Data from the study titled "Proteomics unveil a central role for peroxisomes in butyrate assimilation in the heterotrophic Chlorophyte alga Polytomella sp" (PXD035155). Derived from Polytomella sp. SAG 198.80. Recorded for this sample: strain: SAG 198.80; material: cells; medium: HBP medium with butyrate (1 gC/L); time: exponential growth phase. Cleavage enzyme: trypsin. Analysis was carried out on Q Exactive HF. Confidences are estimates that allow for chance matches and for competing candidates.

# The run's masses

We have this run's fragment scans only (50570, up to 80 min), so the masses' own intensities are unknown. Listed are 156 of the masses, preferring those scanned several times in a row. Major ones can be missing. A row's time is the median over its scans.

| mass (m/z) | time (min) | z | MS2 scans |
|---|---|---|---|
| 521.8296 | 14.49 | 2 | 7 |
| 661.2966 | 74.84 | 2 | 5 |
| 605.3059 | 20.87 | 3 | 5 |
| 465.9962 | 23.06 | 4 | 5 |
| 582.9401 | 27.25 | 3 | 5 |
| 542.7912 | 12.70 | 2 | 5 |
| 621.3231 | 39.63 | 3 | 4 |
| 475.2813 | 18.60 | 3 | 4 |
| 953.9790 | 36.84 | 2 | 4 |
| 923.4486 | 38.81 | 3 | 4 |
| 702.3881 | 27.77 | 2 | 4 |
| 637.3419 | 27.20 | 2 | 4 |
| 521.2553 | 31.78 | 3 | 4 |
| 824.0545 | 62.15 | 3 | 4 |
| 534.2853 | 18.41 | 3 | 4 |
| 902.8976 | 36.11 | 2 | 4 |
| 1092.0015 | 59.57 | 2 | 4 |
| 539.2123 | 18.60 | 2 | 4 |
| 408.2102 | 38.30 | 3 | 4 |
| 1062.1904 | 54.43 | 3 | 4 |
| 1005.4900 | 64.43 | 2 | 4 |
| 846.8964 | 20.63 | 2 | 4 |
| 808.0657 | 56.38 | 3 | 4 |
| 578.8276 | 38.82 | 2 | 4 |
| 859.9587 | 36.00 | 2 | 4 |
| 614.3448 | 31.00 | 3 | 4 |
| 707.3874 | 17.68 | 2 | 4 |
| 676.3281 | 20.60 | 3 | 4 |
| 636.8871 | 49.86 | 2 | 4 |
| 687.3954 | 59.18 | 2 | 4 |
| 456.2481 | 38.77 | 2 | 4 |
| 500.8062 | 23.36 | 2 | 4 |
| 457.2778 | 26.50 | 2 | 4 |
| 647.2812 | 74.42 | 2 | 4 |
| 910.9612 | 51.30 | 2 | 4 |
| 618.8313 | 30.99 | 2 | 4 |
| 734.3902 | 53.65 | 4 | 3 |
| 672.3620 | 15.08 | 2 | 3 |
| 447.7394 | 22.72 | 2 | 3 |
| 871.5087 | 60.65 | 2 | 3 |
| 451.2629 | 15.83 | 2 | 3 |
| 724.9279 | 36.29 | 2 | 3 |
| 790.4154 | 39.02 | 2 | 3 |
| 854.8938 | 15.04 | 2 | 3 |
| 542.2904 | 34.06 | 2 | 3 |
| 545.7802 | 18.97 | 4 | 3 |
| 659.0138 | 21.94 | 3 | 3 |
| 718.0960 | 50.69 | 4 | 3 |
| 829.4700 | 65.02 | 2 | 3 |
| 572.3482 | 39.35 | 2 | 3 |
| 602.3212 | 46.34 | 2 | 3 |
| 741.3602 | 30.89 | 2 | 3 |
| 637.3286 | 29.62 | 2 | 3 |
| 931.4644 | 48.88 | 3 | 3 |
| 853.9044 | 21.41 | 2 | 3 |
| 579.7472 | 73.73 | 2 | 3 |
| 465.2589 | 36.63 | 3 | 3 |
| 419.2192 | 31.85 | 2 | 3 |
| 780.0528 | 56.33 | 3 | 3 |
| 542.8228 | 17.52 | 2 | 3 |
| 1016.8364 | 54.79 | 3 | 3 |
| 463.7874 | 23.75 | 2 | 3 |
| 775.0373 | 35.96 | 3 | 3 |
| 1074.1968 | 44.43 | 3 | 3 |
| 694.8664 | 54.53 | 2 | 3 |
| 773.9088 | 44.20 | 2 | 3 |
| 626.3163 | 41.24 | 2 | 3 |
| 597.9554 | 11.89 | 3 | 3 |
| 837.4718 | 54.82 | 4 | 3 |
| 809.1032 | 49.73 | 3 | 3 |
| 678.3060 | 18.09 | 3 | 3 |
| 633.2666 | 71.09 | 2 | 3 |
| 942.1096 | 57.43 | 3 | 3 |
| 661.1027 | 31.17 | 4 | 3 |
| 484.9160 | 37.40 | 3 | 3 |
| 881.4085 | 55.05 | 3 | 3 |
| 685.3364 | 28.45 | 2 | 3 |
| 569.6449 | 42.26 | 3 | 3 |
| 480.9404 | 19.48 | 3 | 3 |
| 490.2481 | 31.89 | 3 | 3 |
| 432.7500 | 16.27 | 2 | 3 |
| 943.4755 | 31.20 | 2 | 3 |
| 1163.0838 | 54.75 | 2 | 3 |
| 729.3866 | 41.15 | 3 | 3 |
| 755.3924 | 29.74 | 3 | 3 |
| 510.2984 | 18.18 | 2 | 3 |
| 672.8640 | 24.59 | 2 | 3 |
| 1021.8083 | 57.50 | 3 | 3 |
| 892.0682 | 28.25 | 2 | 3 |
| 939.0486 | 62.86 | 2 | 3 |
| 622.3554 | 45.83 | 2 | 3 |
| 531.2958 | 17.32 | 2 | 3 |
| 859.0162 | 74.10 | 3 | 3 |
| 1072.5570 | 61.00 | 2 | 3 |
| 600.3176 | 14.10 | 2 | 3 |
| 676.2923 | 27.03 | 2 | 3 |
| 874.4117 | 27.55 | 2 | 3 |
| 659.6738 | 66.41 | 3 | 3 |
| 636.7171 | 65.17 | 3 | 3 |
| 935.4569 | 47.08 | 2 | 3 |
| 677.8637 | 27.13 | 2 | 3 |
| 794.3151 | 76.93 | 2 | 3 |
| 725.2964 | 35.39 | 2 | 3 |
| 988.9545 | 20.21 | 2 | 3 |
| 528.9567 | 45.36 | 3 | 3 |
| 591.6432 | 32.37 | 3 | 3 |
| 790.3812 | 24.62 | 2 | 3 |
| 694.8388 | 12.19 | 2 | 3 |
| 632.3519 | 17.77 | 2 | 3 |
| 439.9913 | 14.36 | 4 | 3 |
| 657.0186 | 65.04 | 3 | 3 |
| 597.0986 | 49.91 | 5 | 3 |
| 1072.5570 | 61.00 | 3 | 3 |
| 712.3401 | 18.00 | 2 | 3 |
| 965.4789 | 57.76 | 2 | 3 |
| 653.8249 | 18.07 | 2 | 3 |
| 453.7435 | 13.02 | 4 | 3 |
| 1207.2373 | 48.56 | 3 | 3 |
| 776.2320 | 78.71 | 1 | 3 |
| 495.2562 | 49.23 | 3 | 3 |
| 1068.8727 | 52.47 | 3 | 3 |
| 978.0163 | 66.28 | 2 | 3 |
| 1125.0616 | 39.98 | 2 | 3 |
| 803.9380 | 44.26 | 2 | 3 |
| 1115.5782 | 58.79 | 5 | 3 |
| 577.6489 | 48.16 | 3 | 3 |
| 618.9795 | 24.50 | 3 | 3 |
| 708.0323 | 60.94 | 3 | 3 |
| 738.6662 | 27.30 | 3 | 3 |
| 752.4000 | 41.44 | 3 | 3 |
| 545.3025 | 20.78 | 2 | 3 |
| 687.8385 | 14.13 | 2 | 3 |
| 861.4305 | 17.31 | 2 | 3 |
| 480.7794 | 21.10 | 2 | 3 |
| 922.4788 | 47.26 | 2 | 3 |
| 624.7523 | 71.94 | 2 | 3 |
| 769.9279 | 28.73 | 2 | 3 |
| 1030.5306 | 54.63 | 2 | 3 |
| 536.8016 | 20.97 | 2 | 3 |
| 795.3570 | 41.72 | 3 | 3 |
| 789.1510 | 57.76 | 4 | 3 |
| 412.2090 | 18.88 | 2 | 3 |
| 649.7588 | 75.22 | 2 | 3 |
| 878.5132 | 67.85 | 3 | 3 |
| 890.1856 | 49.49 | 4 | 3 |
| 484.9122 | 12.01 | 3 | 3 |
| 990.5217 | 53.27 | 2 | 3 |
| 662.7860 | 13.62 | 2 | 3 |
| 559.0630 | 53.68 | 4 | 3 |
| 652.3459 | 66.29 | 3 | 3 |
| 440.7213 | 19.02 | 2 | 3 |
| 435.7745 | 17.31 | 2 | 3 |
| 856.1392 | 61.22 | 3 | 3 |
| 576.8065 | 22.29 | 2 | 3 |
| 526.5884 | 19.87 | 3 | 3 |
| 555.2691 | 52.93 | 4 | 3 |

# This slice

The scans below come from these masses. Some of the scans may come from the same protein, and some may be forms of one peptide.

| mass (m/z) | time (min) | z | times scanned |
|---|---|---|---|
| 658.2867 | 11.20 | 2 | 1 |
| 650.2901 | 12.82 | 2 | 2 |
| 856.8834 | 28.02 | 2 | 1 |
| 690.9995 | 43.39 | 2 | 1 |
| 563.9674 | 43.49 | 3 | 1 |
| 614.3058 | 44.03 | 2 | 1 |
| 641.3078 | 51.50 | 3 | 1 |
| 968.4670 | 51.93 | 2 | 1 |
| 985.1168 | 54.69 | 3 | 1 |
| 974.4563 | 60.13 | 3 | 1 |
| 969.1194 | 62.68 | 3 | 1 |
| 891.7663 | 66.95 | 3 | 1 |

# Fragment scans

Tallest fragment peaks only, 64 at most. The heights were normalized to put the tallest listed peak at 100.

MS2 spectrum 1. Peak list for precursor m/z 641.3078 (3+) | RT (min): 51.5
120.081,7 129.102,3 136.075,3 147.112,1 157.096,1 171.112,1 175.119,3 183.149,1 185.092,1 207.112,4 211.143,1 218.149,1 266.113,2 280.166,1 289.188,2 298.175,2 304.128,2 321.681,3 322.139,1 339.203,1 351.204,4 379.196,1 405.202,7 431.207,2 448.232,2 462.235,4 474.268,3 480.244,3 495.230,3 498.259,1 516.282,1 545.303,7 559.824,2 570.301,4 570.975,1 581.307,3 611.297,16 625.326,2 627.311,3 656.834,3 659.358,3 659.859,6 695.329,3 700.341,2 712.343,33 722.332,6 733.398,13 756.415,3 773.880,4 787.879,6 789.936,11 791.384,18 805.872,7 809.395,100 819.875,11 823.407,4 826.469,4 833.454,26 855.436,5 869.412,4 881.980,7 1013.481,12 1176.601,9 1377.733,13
Fragment matches:
- 175.12: y(1)+
- 448.23: y(3)+
- 611.30: y(4)+
- 712.34: y(5)+
- 809.40: y(6)+
- 405.20: y(6)++
- 1013.48: y(8)+
- 498.26: b(5)+
- 431.21: y(3)-NH3+
- 791.38: y(6)-H2O+
- 266.11: b(3)-H2O+
- 379.20: b(4)-H2O+
- 480.24: b(5)-H2O+
- 627.31: b(6)-H2O+
- 183.15: int(PL-CO)
- 211.14: int(PL)
- 304.13: int(YTG-H2O)
- 322.14: int(YTG)
- 120.08: imm(F)
- 136.08: imm(Y)
Ranking:
1. EGPLTFYTGFPTYC[+57.0215]IR, probability 90%

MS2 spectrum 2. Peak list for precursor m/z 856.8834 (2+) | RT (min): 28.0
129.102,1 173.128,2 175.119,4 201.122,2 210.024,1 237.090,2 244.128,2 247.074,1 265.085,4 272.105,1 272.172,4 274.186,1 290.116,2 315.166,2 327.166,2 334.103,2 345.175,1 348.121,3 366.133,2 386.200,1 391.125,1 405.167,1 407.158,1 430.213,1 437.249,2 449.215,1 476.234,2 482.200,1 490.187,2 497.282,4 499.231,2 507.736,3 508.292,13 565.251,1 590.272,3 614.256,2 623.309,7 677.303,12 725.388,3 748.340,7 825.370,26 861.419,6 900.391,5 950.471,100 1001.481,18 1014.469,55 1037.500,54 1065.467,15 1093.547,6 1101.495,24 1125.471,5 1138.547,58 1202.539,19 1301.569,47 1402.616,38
Fragment matches:
- 476.23: y(4)+
- 590.27: y(5)+
- 677.30: y(6)+
- 748.34: y(7)+
- 861.42: y(8)+
- 1065.47: y(10)+
- 290.12: b(3)+
- 129.10: y(1)-H2O+
- 201.12: y(2)-NH3+
- 1001.48: y(10)-CH4SO+
- 272.11: b(3)-H2O+
- 499.23: b(5)-H2O+
Ranking:
1. AMSLNMGM[+15.9949]LASNEEAK, probability 85%

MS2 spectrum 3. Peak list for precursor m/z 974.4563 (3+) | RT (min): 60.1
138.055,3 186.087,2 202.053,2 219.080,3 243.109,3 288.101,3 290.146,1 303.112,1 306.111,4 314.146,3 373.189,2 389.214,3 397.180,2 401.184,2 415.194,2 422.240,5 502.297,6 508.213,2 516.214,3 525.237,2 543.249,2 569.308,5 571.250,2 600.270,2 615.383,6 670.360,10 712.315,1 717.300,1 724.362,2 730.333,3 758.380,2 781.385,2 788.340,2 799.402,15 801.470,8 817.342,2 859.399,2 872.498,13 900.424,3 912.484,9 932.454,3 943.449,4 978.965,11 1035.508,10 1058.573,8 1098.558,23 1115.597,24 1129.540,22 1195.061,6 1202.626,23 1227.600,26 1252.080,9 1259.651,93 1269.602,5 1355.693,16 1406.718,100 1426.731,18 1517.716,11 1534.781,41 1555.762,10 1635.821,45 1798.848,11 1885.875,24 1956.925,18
Compared with scan 2, this peptide measures about 1208.59 Da heavier. Shifted by that mass: scan 2's y(5)+ to 1798.85 (y(15)+ here), y(6)+ to 1885.88 (y(16)+ here), y(7)+ to 1956.93 (y(17)+ here).
Fragment matches:
- 422.24: y(4)+
- 569.31: y(5)+
- 670.36: y(6)+
- 799.40: y(7)+
- 912.48: y(8)+
- 1098.56: y(9)+
- 1227.60: y(10)+
- 1355.69: y(11)+
- 1426.73: y(12)+
- 1555.76: y(13)+
- 1798.85: y(15)+
- 1885.88: y(16)+
- 943.45: y(16)++
- 1956.93: y(17)+
- 978.97: y(17)++
- 1035.51: y(18)++
- 1129.54: y(20)++
- 1195.06: y(21)++
- 1252.08: y(22)++
- 219.08: b(2)+
- 306.11: b(3)+
- 781.39: y(7)-H2O+
- 288.10: b(3)-H2O+
- 401.18: b(4)-H2O+
- 516.21: b(5)-NH3+
- 788.34: b(8)-CH4SO+
- 303.11: int(NMG)
- 373.19: int(GMLA)
Ranking:
1. AM[+15.9949]SLNMGMLASNEEAKEWIETFGFAK, probability 99%

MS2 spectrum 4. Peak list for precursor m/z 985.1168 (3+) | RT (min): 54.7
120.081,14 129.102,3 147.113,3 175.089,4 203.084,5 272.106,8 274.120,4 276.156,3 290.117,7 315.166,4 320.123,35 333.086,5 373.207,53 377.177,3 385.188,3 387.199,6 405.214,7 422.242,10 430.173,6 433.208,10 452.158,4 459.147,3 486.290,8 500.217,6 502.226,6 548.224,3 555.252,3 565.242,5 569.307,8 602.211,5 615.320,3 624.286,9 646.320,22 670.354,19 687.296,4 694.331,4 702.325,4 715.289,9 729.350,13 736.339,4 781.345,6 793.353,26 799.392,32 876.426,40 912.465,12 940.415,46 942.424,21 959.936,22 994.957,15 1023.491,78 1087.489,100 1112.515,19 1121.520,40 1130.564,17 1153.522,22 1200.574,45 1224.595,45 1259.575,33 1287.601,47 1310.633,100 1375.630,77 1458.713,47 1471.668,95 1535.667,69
Compared with scan 3, this peptide measures about 31.98 Da heavier. Recurring here: that scan's y(4)+, y(5)+, y(6)+, y(7)+ and y(8)+. Shifted by that mass, divided by the ion's charge: that scan's y(9)+ to 1130.56, y(10)+ to 1259.58, y(12)+ to 1458.71, y(17)++ to 994.96.
Fragment matches:
- 147.11: y(1)+
- 422.24: y(4)+
- 569.31: y(5)+
- 670.35: y(6)+
- 799.39: y(7)+
- 912.47: y(8)+
- 1130.56: y(9)+
- 1259.58: y(10)+
- 1458.71: y(12)+
- 994.96: y(17)++
- 1153.52: y(20)++
- 203.08: b(2)+
- 290.12: b(3)+
- 129.10: y(1)-H2O+
- 405.21: y(4)-NH3+
- 272.11: b(3)-H2O+
- 385.19: b(4)-H2O+
- 500.22: b(5)-NH3+
- 687.30: b(7)-H2O+
- 175.09: a(2)+
- 120.08: imm(F)
Ranking:
1. AMSLNMGM[+15.9949]LASNEEAKEW[+31.9898]IETFGFAK, probability 85%

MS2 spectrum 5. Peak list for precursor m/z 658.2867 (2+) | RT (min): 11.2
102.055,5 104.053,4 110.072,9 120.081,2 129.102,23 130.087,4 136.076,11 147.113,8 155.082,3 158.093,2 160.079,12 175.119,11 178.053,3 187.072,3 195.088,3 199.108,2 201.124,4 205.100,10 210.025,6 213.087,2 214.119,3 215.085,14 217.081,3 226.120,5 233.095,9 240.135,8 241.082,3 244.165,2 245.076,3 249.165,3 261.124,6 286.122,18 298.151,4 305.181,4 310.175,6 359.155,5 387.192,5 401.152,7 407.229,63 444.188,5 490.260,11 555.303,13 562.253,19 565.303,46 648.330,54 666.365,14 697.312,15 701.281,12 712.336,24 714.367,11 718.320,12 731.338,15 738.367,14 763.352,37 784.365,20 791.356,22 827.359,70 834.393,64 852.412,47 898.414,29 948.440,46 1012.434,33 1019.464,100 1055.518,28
Fragment matches:
- 147.11: y(1)+
- 310.18: y(2)+
- 407.23: y(3)+
- 712.34: y(6)+
- 827.36: y(7)+
- 1012.43: y(9)+
- 233.10: b(2)+
- 129.10: y(1)-H2O+
- 130.09: y(1)-NH3+
- 648.33: y(6)-CH4SO+
- 948.44: y(9)-CH4SO+
- 215.09: b(2)-H2O+
- 286.12: b(3)-H2O+
- 401.15: b(4)-NH3+
- 205.10: a(2)+
- 104.05: imm(M)
- 136.08: imm(Y)
Ranking:
1. MTANADGTM[+15.9949]PYK, probability 99%

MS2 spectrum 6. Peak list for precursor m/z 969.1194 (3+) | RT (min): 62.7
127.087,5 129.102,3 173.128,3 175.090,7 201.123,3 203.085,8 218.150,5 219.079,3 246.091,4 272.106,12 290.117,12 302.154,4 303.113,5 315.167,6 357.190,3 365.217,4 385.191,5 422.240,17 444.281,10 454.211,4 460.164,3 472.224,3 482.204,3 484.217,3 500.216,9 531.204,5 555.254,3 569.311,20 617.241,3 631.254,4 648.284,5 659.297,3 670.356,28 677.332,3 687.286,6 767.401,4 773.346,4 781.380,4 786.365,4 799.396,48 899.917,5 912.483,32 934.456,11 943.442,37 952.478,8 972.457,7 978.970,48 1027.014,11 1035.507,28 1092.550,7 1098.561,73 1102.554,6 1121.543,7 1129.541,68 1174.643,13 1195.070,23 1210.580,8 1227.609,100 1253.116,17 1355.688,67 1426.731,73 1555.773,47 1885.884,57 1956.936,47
Compared with scan 3, the neutral mass is about 16.01 Da lighter. Shared peaks include scan 3's y(13)+, y(16)+, y(16)++, y(17)+, y(17)++, y(18)++, y(20)++ and y(21)++.
Fragment matches:
- 218.15: y(2)+
- 365.22: y(3)+
- 422.24: y(4)+
- 569.31: y(5)+
- 670.36: y(6)+
- 799.40: y(7)+
- 912.48: y(8)+
- 1098.56: y(9)+
- 1227.61: y(10)+
- 1355.69: y(11)+
- 1426.73: y(12)+
- 1555.77: y(13)+
- 1885.88: y(16)+
- 943.44: y(16)++
- 1956.94: y(17)+
- 978.97: y(17)++
- 1035.51: y(18)++
- 1129.54: y(20)++
- 1195.07: y(21)++
- 203.09: b(2)+
- 290.12: b(3)+
- 648.28: b(6)+
- 129.10: y(1)-H2O+
- 201.12: y(2)-NH3+
- 781.38: y(7)-H2O+
- 1210.58: y(10)-NH3+
- 934.46: y(16)-H2O++
- 272.11: b(3)-H2O+
- 385.19: b(4)-H2O+
- 500.22: b(5)-NH3+
- 631.25: b(6)-NH3+
- 687.29: b(7)-H2O+
- 175.09: a(2)+
- 219.08: int(MS)
- 246.09: int(NM)
- 302.15: int(GML)
- 303.11: int(NMG)
- 315.17: int(SLN)
- 460.16: int(SNEE)
Ranking:
1. AMSLNMGMLASNEEAKEWIETFGFAK, probability 99%

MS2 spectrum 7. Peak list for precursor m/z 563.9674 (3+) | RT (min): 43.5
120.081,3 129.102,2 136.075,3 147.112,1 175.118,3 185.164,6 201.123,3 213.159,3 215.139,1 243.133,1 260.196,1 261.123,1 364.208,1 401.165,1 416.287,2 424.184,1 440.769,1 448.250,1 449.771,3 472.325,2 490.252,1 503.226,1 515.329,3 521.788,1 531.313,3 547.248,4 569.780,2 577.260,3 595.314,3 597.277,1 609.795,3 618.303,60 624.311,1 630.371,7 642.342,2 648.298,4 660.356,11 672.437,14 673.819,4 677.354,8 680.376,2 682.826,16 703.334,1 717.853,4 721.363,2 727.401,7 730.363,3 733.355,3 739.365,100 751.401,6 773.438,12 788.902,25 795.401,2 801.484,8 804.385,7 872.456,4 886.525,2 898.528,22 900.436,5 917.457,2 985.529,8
Fragment matches:
- 147.11: y(1)+
- 260.20: y(2)+
- 416.29: y(4)+
- 531.31: y(5)+
- 660.36: y(6)+
- 773.44: y(7)+
- 886.53: y(8)+
- 733.36: b(7)+
- 804.39: b(8)+
- 642.34: y(6)-H2O+
- 900.44: b(9)-NH3+
- 129.10: a(2)+
- 120.08: imm(F)
Ranking:
1. GVKDEGFALLEDGVLK, probability 90%

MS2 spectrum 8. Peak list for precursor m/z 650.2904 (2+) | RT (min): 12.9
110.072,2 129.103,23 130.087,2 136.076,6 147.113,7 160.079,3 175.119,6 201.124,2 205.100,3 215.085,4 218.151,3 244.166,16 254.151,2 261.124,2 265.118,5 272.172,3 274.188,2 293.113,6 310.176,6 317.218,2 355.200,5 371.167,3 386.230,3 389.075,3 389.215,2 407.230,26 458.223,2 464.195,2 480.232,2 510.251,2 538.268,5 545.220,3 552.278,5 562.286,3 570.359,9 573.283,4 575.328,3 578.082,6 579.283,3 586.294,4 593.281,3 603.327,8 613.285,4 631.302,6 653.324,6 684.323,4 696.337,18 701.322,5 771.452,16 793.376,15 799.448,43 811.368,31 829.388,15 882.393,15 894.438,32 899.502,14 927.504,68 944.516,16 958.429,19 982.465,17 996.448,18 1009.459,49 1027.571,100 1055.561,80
Compared with scan 5, this peptide measures about 15.99 Da lighter. Recurring here: scan 5's y(1)+, y(2)+ and y(3)+. Moved by the same mass: scan 5's y(6)+ to 696.34, y(7)+ to 811.37, y(9)+ to 996.45.
Fragment matches:
- 147.11: y(1)+
- 310.18: y(2)+
- 407.23: y(3)+
- 538.27: y(4)+
- 696.34: y(6)+
- 811.37: y(7)+
- 882.39: y(8)+
- 996.45: y(9)+
- 129.10: y(1)-H2O+
- 130.09: y(1)-NH3+
- 389.22: y(3)-H2O+
- 215.09: b(2)-H2O+
- 205.10: a(2)+
- 136.08: imm(Y)
Ranking:
1. MTANADGTMPYK, probability 99%

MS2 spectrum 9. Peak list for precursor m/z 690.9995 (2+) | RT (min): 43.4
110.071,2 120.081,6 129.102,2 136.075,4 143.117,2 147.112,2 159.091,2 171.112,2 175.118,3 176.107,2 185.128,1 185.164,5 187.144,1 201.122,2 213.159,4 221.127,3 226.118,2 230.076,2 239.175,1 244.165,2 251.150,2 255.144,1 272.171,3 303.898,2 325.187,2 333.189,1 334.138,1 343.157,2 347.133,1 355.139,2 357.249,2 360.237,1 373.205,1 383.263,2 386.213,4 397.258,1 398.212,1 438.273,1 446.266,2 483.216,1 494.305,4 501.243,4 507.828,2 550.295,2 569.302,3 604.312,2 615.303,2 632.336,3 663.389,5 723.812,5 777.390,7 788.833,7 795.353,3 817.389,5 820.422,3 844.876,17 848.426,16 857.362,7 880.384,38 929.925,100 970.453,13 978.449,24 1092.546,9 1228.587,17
Fragment matches: none made
Ranking: not identified

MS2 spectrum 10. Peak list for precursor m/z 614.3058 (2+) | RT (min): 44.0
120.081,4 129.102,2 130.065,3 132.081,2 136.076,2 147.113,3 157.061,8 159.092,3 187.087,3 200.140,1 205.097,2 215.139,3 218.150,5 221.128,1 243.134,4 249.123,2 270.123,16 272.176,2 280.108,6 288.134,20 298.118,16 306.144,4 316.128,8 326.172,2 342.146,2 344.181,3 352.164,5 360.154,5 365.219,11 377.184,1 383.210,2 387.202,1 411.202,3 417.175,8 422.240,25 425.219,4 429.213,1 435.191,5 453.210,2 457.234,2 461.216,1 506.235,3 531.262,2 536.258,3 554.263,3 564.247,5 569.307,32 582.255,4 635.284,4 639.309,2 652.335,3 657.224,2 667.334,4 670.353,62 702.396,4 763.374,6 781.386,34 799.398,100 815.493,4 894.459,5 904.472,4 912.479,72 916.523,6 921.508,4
Against scan 6, the neutral mass is about 1677.74 Da lighter. The peaks in common include that scan's y(2)+, y(3)+, y(4)+, y(5)+, y(6)+, y(7)+ and y(8)+.
Fragment matches:
- 147.11: y(1)+
- 218.15: y(2)+
- 365.22: y(3)+
- 422.24: y(4)+
- 569.31: y(5)+
- 670.35: y(6)+
- 799.40: y(7)+
- 912.48: y(8)+
- 316.13: b(2)+
- 429.21: b(3)+
- 129.10: y(1)-H2O+
- 200.14: y(2)-H2O+
- 781.39: y(7)-H2O+
- 298.12: b(2)-H2O+
- 411.20: b(3)-H2O+
- 288.13: a(2)+
- 205.10: int(FG)
- 215.14: int(IE-CO)
- 221.13: int(TF-CO)
- 243.13: int(IE)
- 249.12: int(TF)
- 306.14: int(TFG)
- 326.17: int(IET-H2O)
- 344.18: int(IET)
- 352.16: int(FGF)
- 453.21: int(TFGF)
- 120.08: imm(F)
- 159.09: imm(W)
Ranking:
1. EWIETFGFAK, probability 99%

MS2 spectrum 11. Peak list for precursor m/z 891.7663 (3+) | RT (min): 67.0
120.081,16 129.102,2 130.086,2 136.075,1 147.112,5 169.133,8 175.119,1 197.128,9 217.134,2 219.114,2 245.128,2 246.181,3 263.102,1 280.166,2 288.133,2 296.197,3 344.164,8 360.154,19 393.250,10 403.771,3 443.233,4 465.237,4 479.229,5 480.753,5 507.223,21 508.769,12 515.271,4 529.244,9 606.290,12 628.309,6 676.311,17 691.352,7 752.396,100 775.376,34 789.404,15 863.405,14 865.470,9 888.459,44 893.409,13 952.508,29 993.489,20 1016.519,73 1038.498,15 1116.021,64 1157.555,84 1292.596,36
Fragment matches: none made
Ranking: not identified

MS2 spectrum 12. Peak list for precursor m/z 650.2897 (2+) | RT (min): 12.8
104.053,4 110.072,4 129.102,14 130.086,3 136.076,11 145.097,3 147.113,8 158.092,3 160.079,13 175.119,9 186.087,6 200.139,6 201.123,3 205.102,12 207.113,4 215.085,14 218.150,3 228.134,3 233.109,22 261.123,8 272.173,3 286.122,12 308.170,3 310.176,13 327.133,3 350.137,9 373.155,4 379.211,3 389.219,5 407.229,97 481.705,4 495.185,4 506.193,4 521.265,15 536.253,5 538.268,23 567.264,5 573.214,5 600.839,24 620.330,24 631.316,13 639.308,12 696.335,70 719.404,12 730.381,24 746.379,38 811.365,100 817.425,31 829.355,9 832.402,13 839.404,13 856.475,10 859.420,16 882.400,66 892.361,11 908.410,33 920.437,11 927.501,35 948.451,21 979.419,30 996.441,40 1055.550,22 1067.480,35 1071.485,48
Same precursor as scan 8 and at about the same time. Recurring here: scan 8's y(1)+, y(2)+, y(3)+, y(4)+, y(6)+, y(7)+, y(8)+ and y(9)+.
Fragment matches:
- 147.11: y(1)+
- 310.18: y(2)+
- 407.23: y(3)+
- 538.27: y(4)+
- 639.31: y(5)+
- 696.34: y(6)+
- 811.37: y(7)+
- 882.40: y(8)+
- 996.44: y(9)+
- 1067.48: y(10)+
- 129.10: y(1)-H2O+
- 130.09: y(1)-NH3+
- 389.22: y(3)-H2O+
- 979.42: y(9)-NH3+
- 215.09: b(2)-H2O+
- 286.12: b(3)-H2O+
- 205.10: a(2)+
- 158.09: int(AN-CO)
- 186.09: int(AN)
- 261.12: int(PY)
- 104.05: imm(M)
- 136.08: imm(Y)
Ranking:
1. MTANADGTMPYK, probability 99%

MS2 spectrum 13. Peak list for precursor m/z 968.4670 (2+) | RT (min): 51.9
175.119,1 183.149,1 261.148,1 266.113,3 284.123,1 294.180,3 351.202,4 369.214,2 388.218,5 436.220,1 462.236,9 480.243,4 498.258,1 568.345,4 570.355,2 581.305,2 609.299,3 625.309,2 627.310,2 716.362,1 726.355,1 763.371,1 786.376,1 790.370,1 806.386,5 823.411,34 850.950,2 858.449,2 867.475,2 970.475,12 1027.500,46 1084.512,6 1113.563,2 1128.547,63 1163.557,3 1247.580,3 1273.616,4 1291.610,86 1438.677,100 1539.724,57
Relative to scan 1, this peptide measures about 14.02 Da heavier. Shared peaks include scan 1's b(5)+ and y(1)+. Shifted by that mass: that scan's y(4)+ to 625.31, y(5)+ to 726.36, y(6)+ to 823.41, y(8)+ to 1027.50.
Fragment matches:
- 175.12: y(1)+
- 625.31: y(4)+
- 726.36: y(5)+
- 823.41: y(6)+
- 970.48: y(7)+
- 1027.50: y(8)+
- 1128.55: y(9)+
- 1291.61: y(10)+
- 1438.68: y(11)+
- 1539.72: y(12)+
- 284.12: b(3)+
- 498.26: b(5)+
- 806.39: y(6)-NH3+
- 266.11: b(3)-H2O+
- 480.24: b(5)-H2O+
- 627.31: b(6)-H2O+
- 790.37: b(7)-H2O+
- 369.21: int(GPLT)
Ranking:
1. EGPLTFYTGFPTYC[+71.0371]IR, probability 70%

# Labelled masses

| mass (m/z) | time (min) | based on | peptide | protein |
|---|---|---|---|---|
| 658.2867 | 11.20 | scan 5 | MTANADGTM[+15.9949]PYK | Uncharacterized protein (A0A6U0UXS4) |
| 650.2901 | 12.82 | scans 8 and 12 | MTANADGTMPYK | Uncharacterized protein (A0A6U0UXS4) |
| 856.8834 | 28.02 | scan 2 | AMSLNMGM[+15.9949]LASNEEAK | Uncharacterized protein (A0A6U0UXS4) |
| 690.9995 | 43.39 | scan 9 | unknown | - |
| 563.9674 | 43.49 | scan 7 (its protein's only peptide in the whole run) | GVKDEGFALLEDGVLK | Uncharacterized protein (A0A7S0YP96) (rests on one peptide) |
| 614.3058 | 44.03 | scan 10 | EWIETFGFAK | Uncharacterized protein (A0A6U0UXS4) |
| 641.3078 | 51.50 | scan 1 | EGPLTFYTGFPTYC[+57.0215]IR | Uncharacterized protein (A0A6U0UXS4) |
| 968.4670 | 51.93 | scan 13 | EGPLTFYTGFPTYC[+71.0371]IR (uncertain) | Uncharacterized protein (A0A6U0UXS4), if the peptide is right |
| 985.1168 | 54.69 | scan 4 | AMSLNMGM[+15.9949]LASNEEAKEW[+31.9898]IETFGFAK | Uncharacterized protein (A0A6U0UXS4) |
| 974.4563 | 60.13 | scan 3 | AM[+15.9949]SLNMGMLASNEEAKEWIETFGFAK | Uncharacterized protein (A0A6U0UXS4) |
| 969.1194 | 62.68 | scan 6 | AMSLNMGMLASNEEAKEWIETFGFAK | Uncharacterized protein (A0A6U0UXS4) |
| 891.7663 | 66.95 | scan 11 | unknown | - |

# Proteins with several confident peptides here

- Scans 1, 2, 3, 4, 5, 6, 8, 10 and 12: 5 peptides of Uncharacterized protein (PPAR00522_LOCUS8147, A0A6U0UXS4, Polytomella parva). These scans cover residues 177-202, 236-247 and 260-275 of its 299 residues. Scan 13 may belong here too.